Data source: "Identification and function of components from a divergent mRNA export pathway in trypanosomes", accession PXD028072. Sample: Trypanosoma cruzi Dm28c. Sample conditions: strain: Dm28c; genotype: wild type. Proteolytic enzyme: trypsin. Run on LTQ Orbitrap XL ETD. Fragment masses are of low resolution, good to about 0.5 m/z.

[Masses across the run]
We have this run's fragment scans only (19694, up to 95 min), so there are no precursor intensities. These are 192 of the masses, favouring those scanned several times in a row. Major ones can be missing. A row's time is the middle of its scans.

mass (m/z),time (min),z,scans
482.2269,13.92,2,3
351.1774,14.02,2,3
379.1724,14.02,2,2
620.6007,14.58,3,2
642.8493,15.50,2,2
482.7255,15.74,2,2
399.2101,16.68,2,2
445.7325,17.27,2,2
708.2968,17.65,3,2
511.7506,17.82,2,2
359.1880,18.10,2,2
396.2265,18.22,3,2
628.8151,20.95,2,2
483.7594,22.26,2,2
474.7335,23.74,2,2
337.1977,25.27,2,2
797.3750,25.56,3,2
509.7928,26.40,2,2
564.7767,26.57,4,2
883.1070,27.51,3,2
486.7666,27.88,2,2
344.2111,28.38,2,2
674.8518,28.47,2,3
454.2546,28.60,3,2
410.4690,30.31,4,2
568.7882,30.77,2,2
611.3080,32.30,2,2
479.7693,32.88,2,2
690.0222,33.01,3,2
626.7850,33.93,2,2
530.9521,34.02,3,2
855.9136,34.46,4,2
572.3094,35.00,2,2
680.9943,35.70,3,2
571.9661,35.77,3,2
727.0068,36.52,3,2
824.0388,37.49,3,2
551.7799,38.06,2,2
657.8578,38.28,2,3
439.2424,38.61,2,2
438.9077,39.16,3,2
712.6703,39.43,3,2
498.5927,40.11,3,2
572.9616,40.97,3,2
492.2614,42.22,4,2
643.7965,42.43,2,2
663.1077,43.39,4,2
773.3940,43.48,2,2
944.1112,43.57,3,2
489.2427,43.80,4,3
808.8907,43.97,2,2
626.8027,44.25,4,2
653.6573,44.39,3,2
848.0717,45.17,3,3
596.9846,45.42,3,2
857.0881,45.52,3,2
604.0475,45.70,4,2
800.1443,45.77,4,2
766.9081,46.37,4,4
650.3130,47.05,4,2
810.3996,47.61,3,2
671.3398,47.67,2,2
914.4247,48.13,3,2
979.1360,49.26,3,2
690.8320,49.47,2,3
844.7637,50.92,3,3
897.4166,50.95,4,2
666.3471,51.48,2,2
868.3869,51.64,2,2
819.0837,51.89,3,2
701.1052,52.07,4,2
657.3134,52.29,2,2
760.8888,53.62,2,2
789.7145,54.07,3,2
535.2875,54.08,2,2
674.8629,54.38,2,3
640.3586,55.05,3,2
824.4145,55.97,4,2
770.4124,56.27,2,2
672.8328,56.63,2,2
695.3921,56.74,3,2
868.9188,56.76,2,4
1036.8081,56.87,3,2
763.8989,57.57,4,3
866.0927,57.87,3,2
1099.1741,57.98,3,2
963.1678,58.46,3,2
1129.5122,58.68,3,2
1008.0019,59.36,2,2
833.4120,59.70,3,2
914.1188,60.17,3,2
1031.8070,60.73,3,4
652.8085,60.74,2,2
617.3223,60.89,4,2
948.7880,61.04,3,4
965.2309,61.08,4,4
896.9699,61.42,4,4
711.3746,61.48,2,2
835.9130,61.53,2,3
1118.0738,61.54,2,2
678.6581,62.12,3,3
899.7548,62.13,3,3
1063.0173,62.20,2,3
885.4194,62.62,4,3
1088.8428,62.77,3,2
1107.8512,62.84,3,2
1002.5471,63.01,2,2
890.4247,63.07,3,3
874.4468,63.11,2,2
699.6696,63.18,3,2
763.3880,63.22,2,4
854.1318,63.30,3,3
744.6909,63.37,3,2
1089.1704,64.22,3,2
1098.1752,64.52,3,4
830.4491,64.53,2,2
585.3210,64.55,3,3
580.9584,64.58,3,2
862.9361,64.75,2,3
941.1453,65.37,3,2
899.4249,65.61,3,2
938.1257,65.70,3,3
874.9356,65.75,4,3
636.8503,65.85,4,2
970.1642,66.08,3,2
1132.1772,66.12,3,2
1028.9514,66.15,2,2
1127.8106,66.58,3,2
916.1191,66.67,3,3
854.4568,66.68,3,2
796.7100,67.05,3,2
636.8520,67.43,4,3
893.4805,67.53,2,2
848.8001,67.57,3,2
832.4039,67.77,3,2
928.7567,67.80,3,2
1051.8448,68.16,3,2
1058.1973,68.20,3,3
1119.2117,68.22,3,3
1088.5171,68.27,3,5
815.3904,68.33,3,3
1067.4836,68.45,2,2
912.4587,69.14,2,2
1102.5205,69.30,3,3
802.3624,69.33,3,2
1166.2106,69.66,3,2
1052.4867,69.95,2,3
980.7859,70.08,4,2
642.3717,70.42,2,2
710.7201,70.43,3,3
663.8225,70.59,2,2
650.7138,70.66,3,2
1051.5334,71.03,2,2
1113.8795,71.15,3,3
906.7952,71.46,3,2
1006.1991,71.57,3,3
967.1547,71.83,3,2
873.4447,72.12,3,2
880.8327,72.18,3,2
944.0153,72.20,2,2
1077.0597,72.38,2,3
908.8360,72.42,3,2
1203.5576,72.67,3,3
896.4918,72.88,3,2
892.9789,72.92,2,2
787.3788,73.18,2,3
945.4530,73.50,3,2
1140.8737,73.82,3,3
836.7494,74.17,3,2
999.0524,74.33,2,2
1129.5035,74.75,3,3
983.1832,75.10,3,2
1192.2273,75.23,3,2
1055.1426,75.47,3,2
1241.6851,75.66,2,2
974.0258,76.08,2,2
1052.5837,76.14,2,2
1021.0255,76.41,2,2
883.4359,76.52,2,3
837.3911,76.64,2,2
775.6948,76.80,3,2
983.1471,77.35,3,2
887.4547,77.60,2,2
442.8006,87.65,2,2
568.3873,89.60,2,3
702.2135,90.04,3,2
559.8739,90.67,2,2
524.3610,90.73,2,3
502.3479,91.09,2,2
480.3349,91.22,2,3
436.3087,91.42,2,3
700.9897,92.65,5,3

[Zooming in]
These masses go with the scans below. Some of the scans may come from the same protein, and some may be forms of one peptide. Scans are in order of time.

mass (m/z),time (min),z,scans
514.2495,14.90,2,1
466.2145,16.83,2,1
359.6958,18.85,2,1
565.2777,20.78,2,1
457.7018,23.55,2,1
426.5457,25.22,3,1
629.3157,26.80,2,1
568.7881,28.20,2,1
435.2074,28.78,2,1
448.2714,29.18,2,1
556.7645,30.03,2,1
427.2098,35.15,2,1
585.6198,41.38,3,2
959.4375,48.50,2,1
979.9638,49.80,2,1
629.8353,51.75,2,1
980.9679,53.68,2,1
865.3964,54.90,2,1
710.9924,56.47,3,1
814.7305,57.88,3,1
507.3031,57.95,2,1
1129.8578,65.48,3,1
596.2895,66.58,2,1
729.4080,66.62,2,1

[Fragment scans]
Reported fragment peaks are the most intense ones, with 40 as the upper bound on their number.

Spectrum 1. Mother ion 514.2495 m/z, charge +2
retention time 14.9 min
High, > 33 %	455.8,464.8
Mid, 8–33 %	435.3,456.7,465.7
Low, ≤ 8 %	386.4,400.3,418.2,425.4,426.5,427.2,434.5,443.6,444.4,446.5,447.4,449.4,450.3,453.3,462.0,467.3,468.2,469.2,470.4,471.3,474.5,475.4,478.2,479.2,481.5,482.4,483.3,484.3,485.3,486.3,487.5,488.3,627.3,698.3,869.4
Fragment matches:
627.3 → y5
698.3 → y6
869.4 → y8
435.3 → y8++
Likeliest peptide: SAGNAQNTHK 75%
Source protein: RNA-binding protein (TCDM_00519, V5BWY8), if the peptide is right

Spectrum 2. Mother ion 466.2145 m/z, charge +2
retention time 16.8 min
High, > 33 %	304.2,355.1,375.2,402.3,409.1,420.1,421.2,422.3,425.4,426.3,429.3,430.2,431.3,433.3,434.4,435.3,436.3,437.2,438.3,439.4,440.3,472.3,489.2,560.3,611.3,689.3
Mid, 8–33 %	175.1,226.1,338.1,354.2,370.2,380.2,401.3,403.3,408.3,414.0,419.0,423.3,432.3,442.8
Fragment matches:
175.1 → y1
304.2 → y2
375.2 → y3
489.2 → y4
560.3 → y5
689.3 → y6
402.3 → y7++
226.1 → b2-NH3
354.2 → b3-H2O
355.1 → b3-NH3
Likeliest peptide: QNEANAER 99%
Source protein: Ribonucleoprotein p18 (TCDM_06471, V5BGM9)

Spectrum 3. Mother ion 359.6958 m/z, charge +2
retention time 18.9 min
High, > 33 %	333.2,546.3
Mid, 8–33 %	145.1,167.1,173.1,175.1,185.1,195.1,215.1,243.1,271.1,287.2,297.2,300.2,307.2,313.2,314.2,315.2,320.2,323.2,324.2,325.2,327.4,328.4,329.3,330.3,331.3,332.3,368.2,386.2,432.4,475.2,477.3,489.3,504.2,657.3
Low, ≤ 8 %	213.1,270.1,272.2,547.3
Fragment matches:
175.1 → y1
333.2 → y3
432.4 → y4
489.3 → y5
546.3 → y6
324.2 → y7++
173.1 → b2
287.2 → b4
386.2 → b5
213.1 → b3-NH3
270.1 → b4-NH3
368.2 → b5-H2O
145.1 → a2
547.3 → y6 M+1
Likeliest peptide: ATGGVGTR 99%
Source protein: 40S ribosomal protein S14 (C3747_104g663c, A0A2V2VW15)

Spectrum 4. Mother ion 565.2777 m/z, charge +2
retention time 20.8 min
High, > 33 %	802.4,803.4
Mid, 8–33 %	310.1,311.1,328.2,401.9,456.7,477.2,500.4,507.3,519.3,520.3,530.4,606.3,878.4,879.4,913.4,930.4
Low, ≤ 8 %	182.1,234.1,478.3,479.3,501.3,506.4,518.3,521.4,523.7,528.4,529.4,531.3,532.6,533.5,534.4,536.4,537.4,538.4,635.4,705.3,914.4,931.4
Fragment matches:
234.1 → y2
477.2 → y4
606.3 → y5
705.3 → y6
802.4 → y7
401.9 → y7++
930.4 → y8
328.2 → b3
913.4 → y8-NH3
456.7 → y8-H2O++
182.1 → b2-H2O
310.1 → b3-H2O
311.1 → b3-NH3
506.4 → b5-H2O
507.3 → b5-NH3
635.4 → b6-H2O
878.4 → b8-H2O
478.3 → y4 M+1
803.4 → y7 M+1
914.4 → y8-NH3 M+1
931.4 → y8 M+1
Likeliest peptide: QAQPVENESK 99%
Source protein: Ribonucleoprotein p18 (TCDM_06471, V5BGM9)

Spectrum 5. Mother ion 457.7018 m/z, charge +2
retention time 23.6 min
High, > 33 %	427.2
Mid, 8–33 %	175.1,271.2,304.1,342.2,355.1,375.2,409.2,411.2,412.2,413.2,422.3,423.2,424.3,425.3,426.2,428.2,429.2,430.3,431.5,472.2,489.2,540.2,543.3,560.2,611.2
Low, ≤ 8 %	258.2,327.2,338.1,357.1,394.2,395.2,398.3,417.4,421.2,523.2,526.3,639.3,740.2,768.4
Compared with scan 2, the neutral mass is about 17.03 Da lighter. Shared peaks include scan 2's y1, y2, y3, y4 and y5.
Fragment matches:
175.1 → y1
304.1 → y2
375.2 → y3
489.2 → y4
560.2 → y5
355.1 → b3
426.2 → b4
540.2 → b5
611.2 → b6
740.2 → b7
357.1 → y3-H2O
472.2 → y4-NH3
543.3 → y5-NH3
338.1 → b3-NH3
523.2 → b5-NH3
327.2 → a3
Likeliest peptide: (-17.03)-QNEANAER 99%
Source protein: Ribonucleoprotein p18 (TCDM_06471, V5BGM9)

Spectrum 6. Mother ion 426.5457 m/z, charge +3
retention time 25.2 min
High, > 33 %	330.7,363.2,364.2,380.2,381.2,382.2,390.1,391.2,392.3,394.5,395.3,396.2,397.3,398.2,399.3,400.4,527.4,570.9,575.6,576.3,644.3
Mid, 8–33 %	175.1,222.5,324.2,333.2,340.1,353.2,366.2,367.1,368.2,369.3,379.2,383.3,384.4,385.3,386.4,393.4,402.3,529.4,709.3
Fragment matches:
175.1 → y1
330.7 → y5++
395.3 → y6++
527.4 → y8++
570.9 → y9++
381.2 → y9+++
353.2 → b6++
386.4 → y6-H2O++
Likeliest peptide: HSTYESELRR 95%
Source protein: Structural maintenance of chromosomes protein (TCDM_00137, V5BY13)

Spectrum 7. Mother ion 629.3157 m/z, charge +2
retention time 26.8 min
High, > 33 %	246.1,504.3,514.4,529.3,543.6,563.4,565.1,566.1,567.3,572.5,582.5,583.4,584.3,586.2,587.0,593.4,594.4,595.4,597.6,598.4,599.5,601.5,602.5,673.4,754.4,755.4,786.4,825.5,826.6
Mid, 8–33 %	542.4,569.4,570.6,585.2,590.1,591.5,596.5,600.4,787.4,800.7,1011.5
Fragment matches:
246.1 → y2
504.3 → y4
754.4 → y6
825.5 → y7
572.5 → y11++
1011.5 → b10
755.4 → y6 M+1
Likeliest peptide: LGSSSAHLEEAR isolated at M+1 99%
Source protein: Structural maintenance of chromosomes protein (TCDM_00137, V5BY13)

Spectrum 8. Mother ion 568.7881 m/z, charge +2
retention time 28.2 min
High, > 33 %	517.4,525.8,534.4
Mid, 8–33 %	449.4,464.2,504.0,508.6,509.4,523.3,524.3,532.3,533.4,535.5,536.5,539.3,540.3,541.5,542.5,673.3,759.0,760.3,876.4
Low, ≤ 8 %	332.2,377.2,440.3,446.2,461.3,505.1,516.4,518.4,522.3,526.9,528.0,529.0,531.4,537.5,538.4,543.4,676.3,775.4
Fragment matches:
332.2 → y3
461.3 → y4
673.3 → y6
760.3 → y7
449.4 → y8++
377.2 → b3
464.2 → b4
676.3 → b6
446.2 → b4-H2O
Likeliest peptide: (-17.03)-QQHSLVEGQK 80%
Source protein: Structural maintenance of chromosomes protein (TCDM_00137, V5BY13), if the peptide is right

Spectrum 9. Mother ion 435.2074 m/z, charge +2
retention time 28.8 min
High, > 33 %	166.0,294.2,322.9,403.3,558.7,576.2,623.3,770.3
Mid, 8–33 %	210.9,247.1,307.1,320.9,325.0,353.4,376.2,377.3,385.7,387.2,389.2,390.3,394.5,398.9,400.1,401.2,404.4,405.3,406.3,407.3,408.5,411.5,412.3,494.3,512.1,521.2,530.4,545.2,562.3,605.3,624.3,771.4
Fragment matches:
294.2 → y2
494.3 → y4
623.3 → y5
770.3 → y6
385.7 → y6++
247.1 → b2
376.2 → b3
576.2 → b5
605.3 → y5-H2O
624.3 → y5 M+1
771.4 → y6 M+1
Likeliest peptide: VM(+15.99)EAEFK 95%
Source protein: Ribonucleoprotein p18 (TCDM_06471, V5BGM9)

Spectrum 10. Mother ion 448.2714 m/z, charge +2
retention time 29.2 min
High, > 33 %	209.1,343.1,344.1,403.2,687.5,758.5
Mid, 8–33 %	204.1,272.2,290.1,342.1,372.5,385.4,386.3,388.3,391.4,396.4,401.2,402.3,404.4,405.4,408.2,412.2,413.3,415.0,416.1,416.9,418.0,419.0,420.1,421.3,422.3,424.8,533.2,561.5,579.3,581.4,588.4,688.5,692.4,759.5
Fragment matches:
204.1 → y2
388.3 → y4
588.4 → y6
687.5 → y7
344.1 → y7++
758.5 → y8
209.1 → b2
579.3 → b6
692.4 → b7
688.5 → y7 M+1
759.5 → y8 M+1
Likeliest peptide: HAVTVALGK 90%
Source protein: Structural maintenance of chromosomes protein (TCDM_00137, V5BY13)

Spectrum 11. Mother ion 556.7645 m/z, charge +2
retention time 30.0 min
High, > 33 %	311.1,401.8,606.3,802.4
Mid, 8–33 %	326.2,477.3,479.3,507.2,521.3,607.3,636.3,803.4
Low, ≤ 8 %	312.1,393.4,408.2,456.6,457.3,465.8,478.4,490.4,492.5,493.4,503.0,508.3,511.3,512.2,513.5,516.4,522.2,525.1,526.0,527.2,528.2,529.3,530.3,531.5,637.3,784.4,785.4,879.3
Compared with scan 4, this peptide measures about 17.03 Da lighter. Recurring here: scan 4's y4, y5, y7 and y7++. Moved by the same mass: scan 4's b3 to 311.1.
Fragment matches:
477.3 → y4
606.3 → y5
802.4 → y7
401.8 → y7++
465.8 → y8++
311.1 → b3
408.2 → b4
507.2 → b5
636.3 → b6
879.3 → b8
784.4 → y7-H2O
785.4 → y7-NH3
479.3 → a5
478.4 → y4 M+1
508.3 → b5 M+1
607.3 → y5 M+1
637.3 → b6 M+1
803.4 → y7 M+1
Likeliest peptide: (-17.03)-QAQPVENESK 99%
Source protein: Ribonucleoprotein p18 (TCDM_06471, V5BGM9)

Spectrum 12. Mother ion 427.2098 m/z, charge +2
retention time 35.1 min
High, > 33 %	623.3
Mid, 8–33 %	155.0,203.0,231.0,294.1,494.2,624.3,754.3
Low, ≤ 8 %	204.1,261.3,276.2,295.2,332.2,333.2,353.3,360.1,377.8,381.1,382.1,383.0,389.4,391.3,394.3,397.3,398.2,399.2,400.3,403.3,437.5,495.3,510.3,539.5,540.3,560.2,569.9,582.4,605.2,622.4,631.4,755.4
Against scan 9, this peptide measures about 16.00 Da lighter. Shared peaks include scan 9's y2, y4 and y5. Shifted by that mass, divided by the ion's charge: that scan's b2 to 231.0, b3 to 360.1, b5 to 560.2, y6 to 754.3, y6++ to 377.8.
Fragment matches:
294.1 → y2
494.2 → y4
623.3 → y5
754.3 → y6
377.8 → y6++
231.0 → b2
360.1 → b3
560.2 → b5
276.2 → y2-H2O
605.2 → y5-H2O
203.0 → a2
403.3 → a4
495.3 → y4 M+1
624.3 → y5 M+1
755.4 → y6 M+1
Likeliest peptide: VMEAEFK 95%
Source protein: Ribonucleoprotein p18 (TCDM_06471, V5BGM9)

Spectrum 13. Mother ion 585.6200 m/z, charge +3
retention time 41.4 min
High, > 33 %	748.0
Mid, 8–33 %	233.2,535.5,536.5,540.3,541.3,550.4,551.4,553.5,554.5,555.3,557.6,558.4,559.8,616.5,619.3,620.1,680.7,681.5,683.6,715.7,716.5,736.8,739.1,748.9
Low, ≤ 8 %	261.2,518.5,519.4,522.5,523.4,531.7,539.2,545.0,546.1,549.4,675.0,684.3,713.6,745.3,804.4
Fragment matches:
683.6 → y11++
748.0 → y12++
804.4 → y13++
261.2 → b2
559.8 → b9-H2O++
233.2 → a2
619.3 → y5 or y10++
Likeliest peptide: FLEQLM(+15.99)ETKPAEM(+15.99)R 85%
Source protein: RNA-binding protein (TCDM_00519, V5BWY8)

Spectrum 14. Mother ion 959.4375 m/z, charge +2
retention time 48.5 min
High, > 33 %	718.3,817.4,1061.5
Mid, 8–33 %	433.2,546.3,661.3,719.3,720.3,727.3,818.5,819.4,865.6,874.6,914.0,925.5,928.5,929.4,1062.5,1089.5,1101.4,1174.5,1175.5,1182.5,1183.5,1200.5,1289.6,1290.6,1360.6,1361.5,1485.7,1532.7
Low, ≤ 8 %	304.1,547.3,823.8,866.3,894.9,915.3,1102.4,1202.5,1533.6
Fragment matches:
304.1 → y2
433.2 → y3
546.3 → y4
661.3 → y5
718.3 → y6
817.4 → y7
1061.5 → y9
1174.5 → y10
1289.6 → y11
1360.6 → y12
1532.7 → y14
823.8 → y15++
874.6 → y16++
1101.4 → b11
1200.5 → b12
1485.7 → b15
928.5 → y8-H2O
929.4 → y8-NH3
865.6 → y16-H2O++
727.3 → b8-NH3
1182.5 → b12-H2O
547.3 → y4 M+1
719.3 → y6 M+1
818.5 → y7 M+1
1062.5 → y9 M+1
1102.4 → b11 M+1
1175.5 → y10 M+1
1290.6 → y11 M+1
1361.5 → y12 M+1
1533.6 → y14 M+1
Likeliest peptide: AVTNGDADLDEVGDIEER 99%
Source protein: CCR4-NOT transcription complex subunit 3 (TCDM_03972, V5BMG2)

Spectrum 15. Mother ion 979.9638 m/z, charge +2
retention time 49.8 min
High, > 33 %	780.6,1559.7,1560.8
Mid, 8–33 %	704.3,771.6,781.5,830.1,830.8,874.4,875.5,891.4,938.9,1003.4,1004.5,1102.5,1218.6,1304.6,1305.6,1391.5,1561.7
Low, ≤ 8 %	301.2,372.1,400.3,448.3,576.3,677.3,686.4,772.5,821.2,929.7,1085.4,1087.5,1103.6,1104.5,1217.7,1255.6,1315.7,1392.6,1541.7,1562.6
Fragment matches:
448.3 → y4
576.3 → y5
704.3 → y6
874.4 → y8
1003.4 → y9
1102.5 → y10
1217.7 → y11
1304.6 → y12
1391.5 → y13
1559.7 → y15
780.6 → y15++
830.1 → y16++
301.2 → b3
400.3 → b4
1255.6 → b13
686.4 → y6-H2O
1541.7 → y15-H2O
372.1 → a4
875.5 → y8 M+1
1004.5 → y9 M+1
1103.6 → y10 M+1
1392.6 → y13 M+1
1560.8 → y15 M+1
Likeliest peptide: GGWVPASSDVEGLQQSDAR 99%
Source protein: RNA-binding protein (TCDM_00519, V5BWY8)

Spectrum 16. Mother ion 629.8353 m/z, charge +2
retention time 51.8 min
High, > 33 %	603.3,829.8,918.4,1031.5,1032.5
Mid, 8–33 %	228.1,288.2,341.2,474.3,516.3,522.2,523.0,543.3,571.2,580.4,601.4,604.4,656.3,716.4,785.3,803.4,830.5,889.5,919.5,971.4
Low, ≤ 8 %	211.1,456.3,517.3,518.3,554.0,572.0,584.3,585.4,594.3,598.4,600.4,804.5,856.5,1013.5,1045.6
Fragment matches:
288.2 → y2
474.3 → y4
603.3 → y5
716.4 → y6
803.4 → y7
918.4 → y8
1031.5 → y9
516.3 → y9++
580.4 → y10++
228.1 → b2
341.2 → b3
543.3 → b5
656.3 → b6
785.3 → b7
856.5 → b8
971.4 → b9
585.4 → y5-H2O
1013.5 → y9-H2O
571.2 → y10-H2O++
211.1 → b2-NH3
604.4 → y5 M+1
804.5 → y7 M+1
919.5 → y8 M+1
1032.5 → y9 M+1
Likeliest peptide: VQLDSLEADIR 99%
Source protein: Structural maintenance of chromosomes protein (TCDM_00137, V5BY13)

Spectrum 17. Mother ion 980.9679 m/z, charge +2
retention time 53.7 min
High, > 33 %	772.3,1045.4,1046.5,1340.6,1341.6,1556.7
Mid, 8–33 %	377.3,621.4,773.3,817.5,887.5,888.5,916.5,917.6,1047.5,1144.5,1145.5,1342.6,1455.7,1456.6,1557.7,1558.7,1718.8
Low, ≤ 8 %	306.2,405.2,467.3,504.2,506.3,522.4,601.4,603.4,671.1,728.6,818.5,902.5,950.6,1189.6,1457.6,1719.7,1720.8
Fragment matches:
467.3 → y3
772.3 → y6
887.5 → y7
1045.4 → y9
1144.5 → y10
1340.6 → y12
671.1 → y12++
1455.7 → y13
728.6 → y13++
1556.7 → y14
306.2 → b3
405.2 → b4
506.3 → b5
621.4 → b6
817.5 → b8
916.5 → b9
1189.6 → b12
603.4 → b6-H2O
377.3 → a4
773.3 → y6 M+1
818.5 → b8 M+1
917.6 → b9 M+1
1046.5 → y9 M+1
1145.5 → y10 M+1
1341.6 → y12 M+1
1456.6 → y13 M+1
1557.7 → y14 M+1
Likeliest peptide: YAAVTDPVVASDGFTYER 99%
Source protein: RNA-binding protein (TCDM_00519, V5BWY8)

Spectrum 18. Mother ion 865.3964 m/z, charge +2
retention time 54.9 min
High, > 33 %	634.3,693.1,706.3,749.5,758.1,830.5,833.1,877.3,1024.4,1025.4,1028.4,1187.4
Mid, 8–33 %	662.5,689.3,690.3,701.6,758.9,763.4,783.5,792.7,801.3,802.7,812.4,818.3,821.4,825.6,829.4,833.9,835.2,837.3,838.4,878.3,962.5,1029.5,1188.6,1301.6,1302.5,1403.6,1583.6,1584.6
Fragment matches:
634.3 → y5
763.4 → y6
877.3 → y7
1024.4 → y8
1187.4 → y9
1301.6 → y10
706.3 → b6
1583.6 → b13
689.3 → b6-NH3
878.3 → y7 M+1
1025.4 → y8 M+1
1188.6 → y9 M+1
1302.5 → y10 M+1
Likeliest peptide: DVITNYFNEC(+57.02)QAQK 99%
Source protein: RNA-binding protein (TCDM_00519, V5BWY8)

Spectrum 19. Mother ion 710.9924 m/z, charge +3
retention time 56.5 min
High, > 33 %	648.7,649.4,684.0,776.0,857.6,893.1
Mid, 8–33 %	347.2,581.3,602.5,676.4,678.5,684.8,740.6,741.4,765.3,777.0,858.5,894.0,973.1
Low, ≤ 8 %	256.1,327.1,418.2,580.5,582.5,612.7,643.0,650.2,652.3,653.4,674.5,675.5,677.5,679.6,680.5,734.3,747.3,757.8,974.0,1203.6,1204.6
Fragment matches:
1203.6 → y10
602.5 → y10++
684.0 → y11++
740.6 → y12++
776.0 → y13++
857.6 → y14++
893.1 → y15++
973.1 → y16++
347.2 → b3
418.2 → b4
581.3 → b5
652.3 → b6
765.3 → b7
747.3 → b7-H2O
1204.6 → y10 M+1
Likeliest peptide: DAC(+57.02)AYALYPYDAC(+57.02)LSHLK 90%
Source protein: RNA-binding protein (TCDM_00519, V5BWY8)

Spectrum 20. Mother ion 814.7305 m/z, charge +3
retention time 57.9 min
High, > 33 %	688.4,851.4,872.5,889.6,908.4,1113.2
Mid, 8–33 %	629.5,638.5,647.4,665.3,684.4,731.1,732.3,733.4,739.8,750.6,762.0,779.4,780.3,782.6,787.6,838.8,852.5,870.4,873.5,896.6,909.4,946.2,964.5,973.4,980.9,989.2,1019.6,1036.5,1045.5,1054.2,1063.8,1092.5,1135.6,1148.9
Fragment matches:
688.4 → y6
908.4 → y8
1036.5 → y9
739.8 → y13++
889.6 → y16++
946.2 → y17++
1054.2 → y19++
1135.6 → y20++
665.3 → b6
964.5 → b9
1092.5 → b10
647.4 → b12++
1113.2 → b20++
638.5 → b12-H2O++
787.6 → b15-H2O++ or y14-H2O++
851.4 → y7 or b8
909.4 → y8 M+1
Likeliest peptide: TAYESIGELQNSLQGYDQQVAK 99%
Source protein: RNA-binding protein (TCDM_00519, V5BWY8)

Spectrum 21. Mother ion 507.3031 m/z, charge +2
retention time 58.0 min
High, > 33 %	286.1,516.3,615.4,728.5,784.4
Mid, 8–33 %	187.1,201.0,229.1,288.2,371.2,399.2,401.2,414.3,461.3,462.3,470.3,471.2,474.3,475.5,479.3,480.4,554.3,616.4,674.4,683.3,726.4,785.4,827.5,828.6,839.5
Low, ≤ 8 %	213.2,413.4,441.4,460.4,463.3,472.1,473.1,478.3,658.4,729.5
Fragment matches:
288.2 → y2
401.2 → y3
516.3 → y4
615.4 → y5
728.5 → y6
827.5 → y7
414.3 → y7++
187.1 → b2
286.1 → b3
399.2 → b4
726.4 → b7
839.5 → b8
371.2 → a4
616.4 → y5 M+1
729.5 → y6 M+1
828.6 → y7 M+1
Likeliest peptide: GEVIVDLLR 99%
Source protein: ODAD1 central coiled coil region domain-containing protein (TCDM_08833, V5BBE7)

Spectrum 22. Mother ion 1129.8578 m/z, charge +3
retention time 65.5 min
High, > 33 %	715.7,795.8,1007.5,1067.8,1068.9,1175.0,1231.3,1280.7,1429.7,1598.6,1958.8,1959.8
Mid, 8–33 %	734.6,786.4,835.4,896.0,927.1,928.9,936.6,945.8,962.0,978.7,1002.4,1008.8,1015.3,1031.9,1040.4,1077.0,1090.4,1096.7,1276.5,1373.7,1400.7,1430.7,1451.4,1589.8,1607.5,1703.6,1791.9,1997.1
Fragment matches:
835.4 → y7
1007.5 → y9
1429.7 → y13
715.7 → y13++
1589.8 → y14
896.0 → y16++
945.8 → y17++
1002.4 → y18++
1175.0 → y21++
1231.3 → y22++
1280.7 → y23++
1373.7 → y25++
1040.4 → b9
1958.8 → b17
1077.0 → b19++
1451.4 → b26++
1607.5 → b29++
936.6 → y17-H2O++ or y8
1067.8 → y19++ or b19-H2O++
1400.7 → y26-NH3++ or y26-H2O++
1430.7 → y13 M+1
1959.8 → b17 M+1
Likeliest peptide: YYDEAGEVLVNMNVSNC(+57.02)PPDIATYNAALQR 90%
Source protein: Ribonucleoprotein p18 (TCDM_06471, V5BGM9)

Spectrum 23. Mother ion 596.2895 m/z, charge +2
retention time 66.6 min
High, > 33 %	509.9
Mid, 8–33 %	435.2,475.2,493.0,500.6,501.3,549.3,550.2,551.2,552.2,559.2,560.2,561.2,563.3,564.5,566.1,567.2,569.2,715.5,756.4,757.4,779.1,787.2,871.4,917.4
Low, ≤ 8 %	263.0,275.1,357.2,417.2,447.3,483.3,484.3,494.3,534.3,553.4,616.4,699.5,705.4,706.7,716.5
Fragment matches:
275.1 → y2
699.5 → y6
756.4 → y7
871.4 → y8
509.9 → y9++
493.0 → b4
705.4 → b6
917.4 → b8
357.2 → y3-NH3
475.2 → b4-H2O
757.4 → y7 M+1
Likeliest peptide: (+42.01)-MFDGDPLVQK 99%
Source protein: ODAD1 central coiled coil region domain-containing protein (TCDM_08833, V5BBE7)

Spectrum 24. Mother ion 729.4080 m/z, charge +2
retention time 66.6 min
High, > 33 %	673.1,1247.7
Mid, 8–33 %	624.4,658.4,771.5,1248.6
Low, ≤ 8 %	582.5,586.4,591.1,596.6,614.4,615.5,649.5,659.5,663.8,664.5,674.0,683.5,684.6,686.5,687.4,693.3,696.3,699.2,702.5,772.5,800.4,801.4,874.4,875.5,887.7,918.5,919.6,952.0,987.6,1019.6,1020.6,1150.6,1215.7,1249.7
Fragment matches:
658.4 → y6
771.5 → y7
918.5 → y8
1019.6 → y9
1150.6 → y10
1247.7 → y11
624.4 → y11++
673.1 → y12++
687.4 → b6
800.4 → b7
659.5 → y6 M+1
801.4 → b7 M+1
919.6 → y8 M+1
1020.6 → y9 M+1
1248.6 → y11 M+1
Likeliest peptide: LPPMTFLPLDSVK 99%
Source protein: Structural maintenance of chromosomes protein (TCDM_00137, V5BY13)

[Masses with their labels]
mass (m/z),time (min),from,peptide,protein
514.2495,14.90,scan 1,SAGNAQNTHK (uncertain),"RNA-binding protein (V5BWY8), if the peptide is right"
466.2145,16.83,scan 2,QNEANAER,Ribonucleoprotein p18 (V5BGM9)
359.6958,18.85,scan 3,ATGGVGTR,40S ribosomal protein S14 (A0A2V2VW15)
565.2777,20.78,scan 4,QAQPVENESK,Ribonucleoprotein p18 (V5BGM9)
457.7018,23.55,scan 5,(-17.03)-QNEANAER,Ribonucleoprotein p18 (V5BGM9)
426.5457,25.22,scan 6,HSTYESELRR,Structural maintenance of chromosomes protein (V5BY13)
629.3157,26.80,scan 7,LGSSSAHLEEAR isolated at M+1,Structural maintenance of chromosomes protein (V5BY13)
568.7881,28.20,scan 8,(-17.03)-QQHSLVEGQK (uncertain),"Structural maintenance of chromosomes protein (V5BY13), if the peptide is right"
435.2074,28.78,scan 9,VM(+15.99)EAEFK,Ribonucleoprotein p18 (V5BGM9)
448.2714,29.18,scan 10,HAVTVALGK,Structural maintenance of chromosomes protein (V5BY13)
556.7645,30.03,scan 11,(-17.03)-QAQPVENESK,Ribonucleoprotein p18 (V5BGM9)
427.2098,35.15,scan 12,VMEAEFK,Ribonucleoprotein p18 (V5BGM9)
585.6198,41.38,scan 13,FLEQLM(+15.99)ETKPAEM(+15.99)R,RNA-binding protein (V5BWY8)
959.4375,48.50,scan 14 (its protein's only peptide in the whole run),AVTNGDADLDEVGDIEER,CCR4-NOT transcription complex subunit 3 (V5BMG2) (rests on one peptide)
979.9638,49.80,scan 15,GGWVPASSDVEGLQQSDAR,RNA-binding protein (V5BWY8)
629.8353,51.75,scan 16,VQLDSLEADIR,Structural maintenance of chromosomes protein (V5BY13)
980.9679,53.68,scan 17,YAAVTDPVVASDGFTYER,RNA-binding protein (V5BWY8)
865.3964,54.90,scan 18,DVITNYFNEC(+57.02)QAQK,RNA-binding protein (V5BWY8)
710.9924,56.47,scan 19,DAC(+57.02)AYALYPYDAC(+57.02)LSHLK,RNA-binding protein (V5BWY8)
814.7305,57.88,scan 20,TAYESIGELQNSLQGYDQQVAK,RNA-binding protein (V5BWY8)
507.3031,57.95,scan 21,GEVIVDLLR,ODAD1 central coiled coil region domain-containing protein (V5BBE7)
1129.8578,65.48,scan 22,YYDEAGEVLVNMNVSNC(+57.02)PPDIATYNAALQR,Ribonucleoprotein p18 (V5BGM9)
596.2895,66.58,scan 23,(+42.01)-MFDGDPLVQK,ODAD1 central coiled coil region domain-containing protein (V5BBE7)
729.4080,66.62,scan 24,LPPMTFLPLDSVK,Structural maintenance of chromosomes protein (V5BY13)

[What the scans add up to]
- Scans 2, 4, 5, 9, 11, 12 and 22: 4 peptides of Ribonucleoprotein p18 (TCDM_06471, V5BGM9). These scans cover residues 214-243, 251-260, 306-312 and 321-328 of its 352 residues.
- Scans 6, 7, 10, 16 and 24: 5 peptides of Structural maintenance of chromosomes protein (TCDM_00137, V5BY13). These scans cover residues 549-557, 582-594, 768-777, 900-910 and 1075-1086 of its 1265 residues. Scan 8 may belong here too.
- Scans 13, 15, 17, 18, 19 and 20: 6 peptides of RNA-binding protein (TCDM_00519, V5BWY8). These scans cover residues 6-24, 34-55, 105-136, 161-174 and 235-252 of its 280 residues. Scan 1 may belong here too.
- Scans 21 and 23: 2 peptides of ODAD1 central coiled coil region domain-containing protein (TCDM_08833, V5BBE7). These scans cover residues 1-10 and 486-494 of its 635 residues.